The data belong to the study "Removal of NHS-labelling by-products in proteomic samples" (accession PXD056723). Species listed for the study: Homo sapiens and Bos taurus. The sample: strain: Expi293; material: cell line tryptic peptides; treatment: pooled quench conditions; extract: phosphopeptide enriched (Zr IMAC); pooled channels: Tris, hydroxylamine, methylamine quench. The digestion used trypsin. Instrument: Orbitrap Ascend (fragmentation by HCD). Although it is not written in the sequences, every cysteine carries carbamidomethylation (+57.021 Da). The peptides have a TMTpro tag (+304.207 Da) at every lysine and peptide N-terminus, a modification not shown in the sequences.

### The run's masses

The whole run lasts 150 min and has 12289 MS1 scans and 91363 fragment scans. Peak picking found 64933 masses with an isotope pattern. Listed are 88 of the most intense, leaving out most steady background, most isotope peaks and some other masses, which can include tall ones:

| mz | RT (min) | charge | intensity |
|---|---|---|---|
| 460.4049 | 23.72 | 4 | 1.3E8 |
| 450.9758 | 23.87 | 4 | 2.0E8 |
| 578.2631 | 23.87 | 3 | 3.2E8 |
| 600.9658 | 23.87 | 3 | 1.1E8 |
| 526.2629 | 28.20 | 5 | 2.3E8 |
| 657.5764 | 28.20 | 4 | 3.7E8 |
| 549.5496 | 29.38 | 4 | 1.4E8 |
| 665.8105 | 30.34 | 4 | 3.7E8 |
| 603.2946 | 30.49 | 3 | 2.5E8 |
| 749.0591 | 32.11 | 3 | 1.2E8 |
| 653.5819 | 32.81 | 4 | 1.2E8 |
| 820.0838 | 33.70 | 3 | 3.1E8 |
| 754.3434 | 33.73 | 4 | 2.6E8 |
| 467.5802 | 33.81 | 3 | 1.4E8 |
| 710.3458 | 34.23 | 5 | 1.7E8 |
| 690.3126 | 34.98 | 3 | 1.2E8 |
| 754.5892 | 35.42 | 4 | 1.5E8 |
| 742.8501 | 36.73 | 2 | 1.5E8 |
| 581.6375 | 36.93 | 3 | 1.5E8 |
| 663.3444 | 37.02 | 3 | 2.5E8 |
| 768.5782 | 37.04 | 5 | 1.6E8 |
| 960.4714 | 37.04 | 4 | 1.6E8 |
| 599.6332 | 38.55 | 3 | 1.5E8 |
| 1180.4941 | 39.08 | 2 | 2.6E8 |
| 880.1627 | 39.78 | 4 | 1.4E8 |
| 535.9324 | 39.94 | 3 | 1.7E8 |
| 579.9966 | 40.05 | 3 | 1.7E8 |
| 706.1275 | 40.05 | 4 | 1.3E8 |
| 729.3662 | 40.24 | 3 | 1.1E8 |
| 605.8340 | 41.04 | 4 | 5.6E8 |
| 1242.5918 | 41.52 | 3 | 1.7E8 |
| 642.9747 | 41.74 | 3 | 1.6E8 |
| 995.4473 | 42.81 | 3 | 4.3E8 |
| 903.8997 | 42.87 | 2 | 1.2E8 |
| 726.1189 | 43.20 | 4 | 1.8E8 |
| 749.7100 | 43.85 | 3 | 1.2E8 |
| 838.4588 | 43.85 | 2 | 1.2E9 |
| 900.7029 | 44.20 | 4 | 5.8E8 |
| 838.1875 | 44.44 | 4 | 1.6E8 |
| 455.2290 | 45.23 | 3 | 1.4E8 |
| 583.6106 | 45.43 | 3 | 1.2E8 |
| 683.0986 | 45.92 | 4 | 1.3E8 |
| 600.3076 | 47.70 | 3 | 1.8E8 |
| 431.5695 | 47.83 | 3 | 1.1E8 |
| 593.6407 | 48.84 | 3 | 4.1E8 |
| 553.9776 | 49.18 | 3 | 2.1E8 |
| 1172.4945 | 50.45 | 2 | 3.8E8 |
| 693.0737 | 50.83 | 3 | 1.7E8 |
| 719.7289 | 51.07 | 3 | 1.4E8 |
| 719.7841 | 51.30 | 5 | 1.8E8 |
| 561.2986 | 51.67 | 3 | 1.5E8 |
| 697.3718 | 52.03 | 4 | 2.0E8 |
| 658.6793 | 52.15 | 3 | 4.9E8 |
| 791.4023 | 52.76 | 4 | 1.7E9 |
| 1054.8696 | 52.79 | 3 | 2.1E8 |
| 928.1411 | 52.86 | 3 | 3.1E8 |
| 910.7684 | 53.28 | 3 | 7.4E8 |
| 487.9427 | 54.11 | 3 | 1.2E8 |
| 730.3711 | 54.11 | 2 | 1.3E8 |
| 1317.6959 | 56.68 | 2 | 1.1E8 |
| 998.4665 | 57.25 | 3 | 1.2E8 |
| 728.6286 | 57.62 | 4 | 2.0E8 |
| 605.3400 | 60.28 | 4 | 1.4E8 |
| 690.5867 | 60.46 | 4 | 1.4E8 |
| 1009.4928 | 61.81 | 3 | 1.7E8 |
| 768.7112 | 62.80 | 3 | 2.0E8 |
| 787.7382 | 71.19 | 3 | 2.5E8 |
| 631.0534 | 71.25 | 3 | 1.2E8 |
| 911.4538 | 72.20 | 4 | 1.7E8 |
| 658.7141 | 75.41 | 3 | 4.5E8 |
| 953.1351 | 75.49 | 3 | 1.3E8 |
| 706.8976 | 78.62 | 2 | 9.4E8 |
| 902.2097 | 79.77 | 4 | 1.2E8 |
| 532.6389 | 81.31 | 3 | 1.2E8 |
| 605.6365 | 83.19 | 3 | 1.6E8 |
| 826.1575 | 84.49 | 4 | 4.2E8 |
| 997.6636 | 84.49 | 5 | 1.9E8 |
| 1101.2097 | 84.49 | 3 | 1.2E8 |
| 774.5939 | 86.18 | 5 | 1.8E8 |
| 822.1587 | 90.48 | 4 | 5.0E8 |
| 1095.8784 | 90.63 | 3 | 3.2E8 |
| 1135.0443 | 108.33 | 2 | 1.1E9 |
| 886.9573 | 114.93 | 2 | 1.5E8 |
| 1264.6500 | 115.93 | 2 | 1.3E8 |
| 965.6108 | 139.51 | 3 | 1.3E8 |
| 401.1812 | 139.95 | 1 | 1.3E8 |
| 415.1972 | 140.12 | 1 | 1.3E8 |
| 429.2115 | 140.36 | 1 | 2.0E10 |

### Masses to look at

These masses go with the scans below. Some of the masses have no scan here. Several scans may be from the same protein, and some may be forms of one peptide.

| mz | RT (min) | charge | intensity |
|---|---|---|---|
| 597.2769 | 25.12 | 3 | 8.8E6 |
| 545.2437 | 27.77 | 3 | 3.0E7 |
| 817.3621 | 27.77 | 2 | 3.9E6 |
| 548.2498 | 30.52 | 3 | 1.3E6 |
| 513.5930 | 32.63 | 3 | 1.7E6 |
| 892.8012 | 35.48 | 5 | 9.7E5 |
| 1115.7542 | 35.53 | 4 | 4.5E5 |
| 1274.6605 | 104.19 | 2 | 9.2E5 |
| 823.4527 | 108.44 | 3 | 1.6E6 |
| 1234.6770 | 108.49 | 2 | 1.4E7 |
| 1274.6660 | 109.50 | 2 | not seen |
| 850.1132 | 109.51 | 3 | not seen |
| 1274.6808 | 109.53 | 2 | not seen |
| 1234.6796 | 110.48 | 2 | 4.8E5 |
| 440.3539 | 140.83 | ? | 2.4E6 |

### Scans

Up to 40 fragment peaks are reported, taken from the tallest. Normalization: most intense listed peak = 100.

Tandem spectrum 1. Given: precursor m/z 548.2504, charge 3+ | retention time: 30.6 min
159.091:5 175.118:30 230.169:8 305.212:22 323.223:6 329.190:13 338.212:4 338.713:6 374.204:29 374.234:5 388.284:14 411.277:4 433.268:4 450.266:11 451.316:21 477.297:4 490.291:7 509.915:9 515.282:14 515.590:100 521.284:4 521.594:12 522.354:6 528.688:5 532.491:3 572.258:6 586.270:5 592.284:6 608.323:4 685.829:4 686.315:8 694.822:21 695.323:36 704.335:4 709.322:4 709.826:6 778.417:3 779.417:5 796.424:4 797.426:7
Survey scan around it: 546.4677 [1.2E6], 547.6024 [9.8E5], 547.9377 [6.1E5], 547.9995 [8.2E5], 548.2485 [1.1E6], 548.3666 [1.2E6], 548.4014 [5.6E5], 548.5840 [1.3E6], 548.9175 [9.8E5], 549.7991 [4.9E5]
Sequences that fit: {"S[Phospho]AGWREHMER": 0.90}
Explained peaks:
- y1, 175.118
- y4, 572.258
- y9^2, 586.270
- b9-98^2, 685.829
- precursor-98^3, 515.590
- Imm-W, 159.091
- intact tag, 305.212

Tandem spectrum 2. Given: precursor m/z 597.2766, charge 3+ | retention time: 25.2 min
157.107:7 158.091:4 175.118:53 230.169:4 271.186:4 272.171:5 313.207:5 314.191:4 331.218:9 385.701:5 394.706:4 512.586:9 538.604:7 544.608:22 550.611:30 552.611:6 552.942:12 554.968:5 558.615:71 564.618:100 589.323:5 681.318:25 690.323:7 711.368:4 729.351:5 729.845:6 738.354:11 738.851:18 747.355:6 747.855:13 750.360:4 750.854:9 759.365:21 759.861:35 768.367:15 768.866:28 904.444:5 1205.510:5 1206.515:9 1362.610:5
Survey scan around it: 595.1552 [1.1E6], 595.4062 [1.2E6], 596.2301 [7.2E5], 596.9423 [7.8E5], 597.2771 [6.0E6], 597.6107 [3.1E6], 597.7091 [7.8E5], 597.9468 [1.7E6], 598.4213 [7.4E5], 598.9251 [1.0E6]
Sequences that fit: {"S[Phospho]QSWEERGDRR": 0.70, "SQS[Phospho]WEERGDRR": 0.20}
These differ only in where the modification sits.
Explained peaks for the leading candidate:
- y1, 175.118
- y2, 331.218
- y6^2, 394.706
- y1-18, 157.107
- y1-17, 158.091
- y2-18, 313.207
- y2-17, 314.191
- y6-18^2, 385.701
- b3-98, 589.323
- b5-98, 904.444
- b9-98^2, 681.318
- b10-98^2, 759.365
- precursor-98^3, 564.618
- b10-98^2 13C, 759.861

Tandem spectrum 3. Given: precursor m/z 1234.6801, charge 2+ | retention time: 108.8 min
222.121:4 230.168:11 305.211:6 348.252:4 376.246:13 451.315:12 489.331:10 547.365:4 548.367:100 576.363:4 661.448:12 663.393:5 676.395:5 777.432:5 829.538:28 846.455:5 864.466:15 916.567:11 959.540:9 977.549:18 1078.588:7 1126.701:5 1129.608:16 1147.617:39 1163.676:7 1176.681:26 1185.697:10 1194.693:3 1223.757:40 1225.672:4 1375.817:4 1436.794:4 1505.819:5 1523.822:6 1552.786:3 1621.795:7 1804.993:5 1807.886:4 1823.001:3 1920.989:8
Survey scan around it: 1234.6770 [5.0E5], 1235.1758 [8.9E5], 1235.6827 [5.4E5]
Sequences that fit: {"ALSSGGSITS[Phospho]PPLSPALPK": 0.99}
Explained peaks:
- y1, 451.315
- y2, 548.367
- y3, 661.448
- y5, 829.538
- y6, 916.567
- y8, 1126.701
- y9, 1223.757
- y13^2, 846.455
- b1, 376.246
- b2, 489.331
- b3, 576.363
- b4, 663.393
- b6, 777.432
- b7, 864.466
- b8, 977.549
- b9, 1078.588
- b13, 1552.786
- b16, 1807.886
- b17, 1920.989
- b8-18, 959.540
- b10-98, 1147.617
- b14-18, 1621.795
- b17-98, 1823.001
- a1, 348.252
- precursor-98^2, 1185.697
- precursor-18^2, 1225.672
- intact tag, 305.211

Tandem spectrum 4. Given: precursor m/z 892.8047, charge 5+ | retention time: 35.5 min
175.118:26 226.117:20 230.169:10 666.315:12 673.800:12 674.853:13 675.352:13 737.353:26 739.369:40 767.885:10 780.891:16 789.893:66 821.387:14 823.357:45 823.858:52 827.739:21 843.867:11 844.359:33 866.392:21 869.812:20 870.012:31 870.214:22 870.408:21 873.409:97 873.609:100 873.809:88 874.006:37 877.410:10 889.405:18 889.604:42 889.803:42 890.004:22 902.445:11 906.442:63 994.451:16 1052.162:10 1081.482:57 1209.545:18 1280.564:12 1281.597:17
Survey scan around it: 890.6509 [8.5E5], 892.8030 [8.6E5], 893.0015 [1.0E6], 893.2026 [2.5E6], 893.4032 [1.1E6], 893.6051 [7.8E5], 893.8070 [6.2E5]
Sequences that fit: {"TDRVGVEASEETPQTSSSSARPGT[Phospho]PSDHQSQEASQFER": 0.25, "TDRVGVEASEETPQTSS[Phospho]SSARPGTPSDHQSQEASQFER": 0.10, "TDRVGVEASEETPQTSSSS[Phospho]ARPGTPSDHQSQEASQFER": 0.10, "TDRVGVEASEETPQTSSS[Phospho]SARPGTPSDHQSQEASQFER": 0.10, "other": 0.45}
These differ only in where the modification sits.
Explained peaks for the leading candidate:
- y1, 175.118
- y3^2, 226.117
- y5, 666.315
- y6, 737.353
- y7, 866.392
- y8, 994.451
- y9, 1081.482
- y10, 1209.545
- y11^2, 673.800
- y14^2, 823.357
- b10^2, 674.853
- b11^2, 739.369
- b12^2, 789.893
- b14^2, 902.445
- b12-18^2, 780.891
- precursor-17^5, 889.405
- b10^2 13C, 675.352
- y14^2 13C, 823.858
- precursor-17^5 13C, 889.604
- precursor-17^5 13C2, 889.803
- precursor-17^5 13C3, 890.004

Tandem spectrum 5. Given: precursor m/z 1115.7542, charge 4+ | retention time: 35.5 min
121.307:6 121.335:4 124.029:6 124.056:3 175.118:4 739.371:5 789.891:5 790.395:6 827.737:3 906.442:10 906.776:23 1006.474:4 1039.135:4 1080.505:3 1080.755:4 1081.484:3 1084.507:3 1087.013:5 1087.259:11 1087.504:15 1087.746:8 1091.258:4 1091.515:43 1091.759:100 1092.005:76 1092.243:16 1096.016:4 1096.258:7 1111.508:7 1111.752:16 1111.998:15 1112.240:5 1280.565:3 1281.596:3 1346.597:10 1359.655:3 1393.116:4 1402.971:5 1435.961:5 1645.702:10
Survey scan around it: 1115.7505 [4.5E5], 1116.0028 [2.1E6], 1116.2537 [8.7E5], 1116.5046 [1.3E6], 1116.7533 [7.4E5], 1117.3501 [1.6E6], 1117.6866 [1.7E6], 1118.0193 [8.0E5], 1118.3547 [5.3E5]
Sequences that fit: {"TDRVGVEASEETPQTSSSSARPGT[Phospho]PSDHQSQEASQFER": 0.15, "TDRVGVEASEETPQTS[Phospho]SSSARPGTPSDHQSQEASQFER": 0.10, "TDRVGVEASEETPQTSS[Phospho]SSARPGTPSDHQSQEASQFER": 0.10, "TDRVGVEASEETPQTSSSS[Phospho]ARPGTPSDHQSQEASQFER": 0.10, "other": 0.55}
These differ only in where the modification sits.
Explained peaks for the leading candidate:
- y1, 175.118
- y9, 1081.484
- y11, 1346.597
- y14, 1645.702
- b11^2, 739.371
- b12^2, 789.891
- precursor-98^4, 1091.258
- precursor-17^4, 1111.508
- b12^2 13C, 790.395
- precursor-17^4 13C, 1111.752
- precursor-17^4 13C2, 1111.998
- precursor-17^4 13C3, 1112.240

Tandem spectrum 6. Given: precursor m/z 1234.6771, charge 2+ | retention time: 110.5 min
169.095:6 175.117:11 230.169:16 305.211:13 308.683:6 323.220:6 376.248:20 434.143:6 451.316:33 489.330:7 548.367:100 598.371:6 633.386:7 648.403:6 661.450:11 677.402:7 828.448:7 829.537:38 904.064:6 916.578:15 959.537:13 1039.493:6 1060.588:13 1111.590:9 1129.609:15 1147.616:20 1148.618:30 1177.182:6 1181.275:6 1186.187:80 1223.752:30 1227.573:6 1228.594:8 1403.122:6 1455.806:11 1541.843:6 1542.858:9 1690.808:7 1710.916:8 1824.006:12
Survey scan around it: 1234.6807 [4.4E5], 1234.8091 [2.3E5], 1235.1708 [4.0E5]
Sequences that fit: {"ALSS[Phospho]GGSITSPPLSPALPK": 0.35, "ALS[Phospho]SGGSITSPPLSPALPK": 0.30, "ALSSGGS[Phospho]ITSPPLSPALPK": 0.15, "ALSSGGSITS[Phospho]PPLSPALPK": 0.15}
These differ only in where the modification sits.
Explained peaks for the leading candidate:
- y1, 451.316
- y2, 548.367
- y3, 661.450
- y5, 829.537
- y6, 916.578
- y9, 1223.752
- b1, 376.248
- b2, 489.330
- b8-98, 959.537
- b8-18, 1039.493
- b9-98, 1060.588
- b10-98, 1147.616
- b10-18, 1227.573
- b14-98, 1541.843
- int PA, 169.095
- intact tag, 305.211
- b14-98 13C, 1542.858

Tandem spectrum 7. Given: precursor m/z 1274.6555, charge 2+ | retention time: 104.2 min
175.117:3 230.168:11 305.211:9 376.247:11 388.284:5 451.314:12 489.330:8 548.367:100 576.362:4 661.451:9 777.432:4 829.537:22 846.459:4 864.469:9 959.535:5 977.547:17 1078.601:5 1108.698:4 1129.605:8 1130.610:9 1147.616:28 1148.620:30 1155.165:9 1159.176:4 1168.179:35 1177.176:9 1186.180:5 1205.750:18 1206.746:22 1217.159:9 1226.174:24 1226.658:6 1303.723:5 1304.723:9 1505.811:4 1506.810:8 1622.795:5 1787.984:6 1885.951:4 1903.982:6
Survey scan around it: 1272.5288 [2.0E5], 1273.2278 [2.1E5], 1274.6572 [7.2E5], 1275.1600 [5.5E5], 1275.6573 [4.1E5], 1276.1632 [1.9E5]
Against scan 3, this peptide measures about 79.95 Da heavier. Shared peaks include scan 3's b6, b7, b8, b9, y1, y2, y3 and y5. Moved by the same mass: that scan's y9 to 1303.723.
Sequences that fit: {"ALSSGGSITS[Phospho]PPLS[Phospho]PALPK": 0.99}
Explained peaks:
- y1, 451.314
- y2, 548.367
- y3, 661.451
- y5, 829.537
- y9, 1303.723
- b1, 376.247
- b2, 489.330
- b3, 576.362
- b6, 777.432
- b7, 864.469
- b8, 977.547
- b9, 1078.601
- y8-98, 1108.698
- y9-98, 1205.750
- b7-18, 846.459
- b8-18, 959.535
- b10-98, 1147.616
- intact tag, 305.211
- b10-98 13C, 1148.620
- y9-98 13C, 1206.746

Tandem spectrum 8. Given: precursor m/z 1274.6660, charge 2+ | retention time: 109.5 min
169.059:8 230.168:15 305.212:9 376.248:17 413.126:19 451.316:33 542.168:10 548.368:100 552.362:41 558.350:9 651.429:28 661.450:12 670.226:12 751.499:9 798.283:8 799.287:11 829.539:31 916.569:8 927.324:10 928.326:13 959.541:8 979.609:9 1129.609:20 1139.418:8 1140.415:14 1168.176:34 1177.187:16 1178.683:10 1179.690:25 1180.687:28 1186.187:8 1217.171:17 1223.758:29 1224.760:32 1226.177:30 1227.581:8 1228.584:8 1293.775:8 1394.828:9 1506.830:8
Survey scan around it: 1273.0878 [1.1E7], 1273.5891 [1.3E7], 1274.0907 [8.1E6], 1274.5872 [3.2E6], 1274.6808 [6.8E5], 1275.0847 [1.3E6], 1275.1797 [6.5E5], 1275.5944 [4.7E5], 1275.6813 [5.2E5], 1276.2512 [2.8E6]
The same precursor as scan 7, but 5 min later. A modification may sit on another residue here, which would move the fragments between the two sites. The peaks in common include scan 7's b1, y1, y2, y3 and y5.
Sequences that fit: {"ALS[Phospho]SGGSITS[Phospho]PPLSPALPK": 0.70, "ALSS[Phospho]GGSITS[Phospho]PPLSPALPK": 0.10, "ALSSGGS[Phospho]ITS[Phospho]PPLSPALPK": 0.05}
These differ only in where the modification sits.
Explained peaks for the leading candidate:
- y1, 451.316
- y2, 548.368
- y3, 661.450
- y5, 829.539
- y6, 916.569
- y9, 1223.758
- b1, 376.248
- b3-98, 558.350
- b8-98, 959.541
- b10-98, 1227.581
- intact tag, 305.212
- y9 13C, 1224.760
- b10-98 13C, 1228.584

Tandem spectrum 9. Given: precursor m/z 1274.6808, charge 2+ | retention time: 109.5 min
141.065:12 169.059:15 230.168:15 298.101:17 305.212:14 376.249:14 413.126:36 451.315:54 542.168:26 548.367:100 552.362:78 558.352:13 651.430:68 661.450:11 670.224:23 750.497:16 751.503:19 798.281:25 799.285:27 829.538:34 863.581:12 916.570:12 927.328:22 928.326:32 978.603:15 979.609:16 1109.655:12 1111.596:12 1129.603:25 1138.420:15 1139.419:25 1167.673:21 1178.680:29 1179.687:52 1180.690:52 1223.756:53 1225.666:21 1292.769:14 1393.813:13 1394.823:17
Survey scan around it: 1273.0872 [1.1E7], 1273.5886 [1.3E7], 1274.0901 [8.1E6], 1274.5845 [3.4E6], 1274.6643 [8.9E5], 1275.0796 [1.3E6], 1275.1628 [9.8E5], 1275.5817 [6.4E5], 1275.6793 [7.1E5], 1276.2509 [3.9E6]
Same precursor as scan 7, but 5 min later. A modification may sit on another residue here, which would move the fragments between the two sites. Recurring here: scan 7's b1, y1, y2, y3 and y5.
Sequences that fit: {"ALS[Phospho]SGGSITS[Phospho]PPLSPALPK": 0.80, "ALSS[Phospho]GGSITS[Phospho]PPLSPALPK": 0.05, "other": 0.15}
These differ only in where the modification sits.
Explained peaks for the leading candidate:
- y1, 451.315
- y2, 548.367
- y3, 661.450
- y5, 829.538
- y6, 916.570
- y9, 1223.756
- b1, 376.249
- y10-98, 1292.769
- y11-98, 1393.813
- b3-98, 558.352
- precursor-98^2, 1225.666
- intact tag, 305.212
- y11-98 13C, 1394.823

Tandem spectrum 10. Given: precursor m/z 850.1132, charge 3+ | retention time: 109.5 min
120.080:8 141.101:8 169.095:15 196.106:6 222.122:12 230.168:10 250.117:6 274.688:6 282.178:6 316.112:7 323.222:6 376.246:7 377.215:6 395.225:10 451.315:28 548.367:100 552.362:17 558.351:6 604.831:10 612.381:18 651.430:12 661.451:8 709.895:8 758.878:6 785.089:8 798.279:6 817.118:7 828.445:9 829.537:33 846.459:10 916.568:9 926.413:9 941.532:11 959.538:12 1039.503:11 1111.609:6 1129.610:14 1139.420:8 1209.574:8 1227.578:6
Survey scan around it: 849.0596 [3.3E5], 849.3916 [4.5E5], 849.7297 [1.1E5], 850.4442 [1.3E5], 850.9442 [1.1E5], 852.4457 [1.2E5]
Sequences that fit: {"ALS[Phospho]SGGSITS[Phospho]PPLSPALPK": 0.45, "ALSSGGS[Phospho]ITS[Phospho]PPLSPALPK": 0.15, "ALS[Phospho]SGGS[Phospho]ITSPPLSPALPK": 0.10, "ALSS[Phospho]GGSITS[Phospho]PPLSPALPK": 0.10, "other": 0.20}
These differ only in where the modification sits.
Explained peaks for the leading candidate:
- y1, 451.315
- y2, 548.367
- y2^2, 274.688
- y3, 661.451
- y5, 829.537
- y6, 916.568
- y9^2, 612.381
- y13^2, 846.459
- b1, 376.246
- b3-98, 558.351
- b7-18, 926.413
- b8-98, 959.538
- b8-18, 1039.503
- b10-98, 1227.578
- int PA-28, 141.101
- int PA, 169.095
- int PAL, 282.178
- int PPLS, 395.225

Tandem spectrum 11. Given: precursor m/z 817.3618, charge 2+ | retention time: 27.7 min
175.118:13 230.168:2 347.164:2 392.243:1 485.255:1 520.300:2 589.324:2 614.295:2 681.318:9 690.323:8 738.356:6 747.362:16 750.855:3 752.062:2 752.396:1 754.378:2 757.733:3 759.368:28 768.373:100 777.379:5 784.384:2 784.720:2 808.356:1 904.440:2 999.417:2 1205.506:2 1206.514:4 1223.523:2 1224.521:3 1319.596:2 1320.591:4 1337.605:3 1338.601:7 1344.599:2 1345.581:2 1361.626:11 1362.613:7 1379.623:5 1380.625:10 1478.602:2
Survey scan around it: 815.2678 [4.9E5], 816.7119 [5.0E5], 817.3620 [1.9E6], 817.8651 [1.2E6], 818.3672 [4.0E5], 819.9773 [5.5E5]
Sequences that fit: {"SQS[Phospho]WEERGDR": 0.99}
Explained peaks:
- y1, 175.118
- y3, 347.164
- b1, 392.243
- b2, 520.300
- y4-18, 485.255
- y5-18, 614.295
- b3-98, 589.324
- b5-98, 904.440
- b9-98, 1361.626
- b9-98^2, 681.318
- precursor-98^2, 768.373
- precursor-18^2, 808.356

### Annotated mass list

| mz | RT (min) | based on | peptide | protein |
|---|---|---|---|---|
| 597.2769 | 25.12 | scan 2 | S[Phospho]QSWEERGDRR (site uncertain) | GIGYF2 |
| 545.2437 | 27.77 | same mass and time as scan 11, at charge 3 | SQS[Phospho]WEERGDR | GIGYF2 |
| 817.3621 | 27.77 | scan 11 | SQS[Phospho]WEERGDR | GIGYF2 |
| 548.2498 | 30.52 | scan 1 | S[Phospho]AGWREHMER | GIGYF2 |
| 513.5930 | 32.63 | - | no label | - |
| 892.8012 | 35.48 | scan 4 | TDRVGVEASEETPQTSSSSARPGT[Phospho]PSDHQSQEASQFER (only a guess) | GIGYF2, if the peptide is right |
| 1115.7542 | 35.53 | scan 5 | TDRVGVEASEETPQTSSSSARPGT[Phospho]PSDHQSQEASQFER (only a guess) | GIGYF2, if the peptide is right |
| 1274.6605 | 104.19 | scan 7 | ALSSGGSITS[Phospho]PPLS[Phospho]PALPK | GIGYF2 |
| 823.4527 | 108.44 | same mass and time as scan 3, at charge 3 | ALSSGGSITS[Phospho]PPLSPALPK | GIGYF2 |
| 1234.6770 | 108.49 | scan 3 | ALSSGGSITS[Phospho]PPLSPALPK | GIGYF2 |
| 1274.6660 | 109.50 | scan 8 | ALS[Phospho]SGGSITS[Phospho]PPLSPALPK (site uncertain) | GIGYF2 |
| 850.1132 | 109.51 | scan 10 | ALS[Phospho]SGGSITS[Phospho]PPLSPALPK (only a guess) | GIGYF2, if the peptide is right |
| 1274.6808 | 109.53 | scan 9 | ALS[Phospho]SGGSITS[Phospho]PPLSPALPK (site uncertain) | GIGYF2 |
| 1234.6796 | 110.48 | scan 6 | ALSS[Phospho]GGSITSPPLSPALPK (site uncertain) | GIGYF2 |
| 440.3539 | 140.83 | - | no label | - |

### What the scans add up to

- Scans 1, 2, 3, 6, 7, 8, 9 and 11: 4 peptides of GRB10-interacting GYF protein 2 (GIGYF2, Q6Y7W6). These scans cover residues 17-35, 158-168 and 242-251 of its 1299 residues. Scans 4, 5 and 10 may belong here too.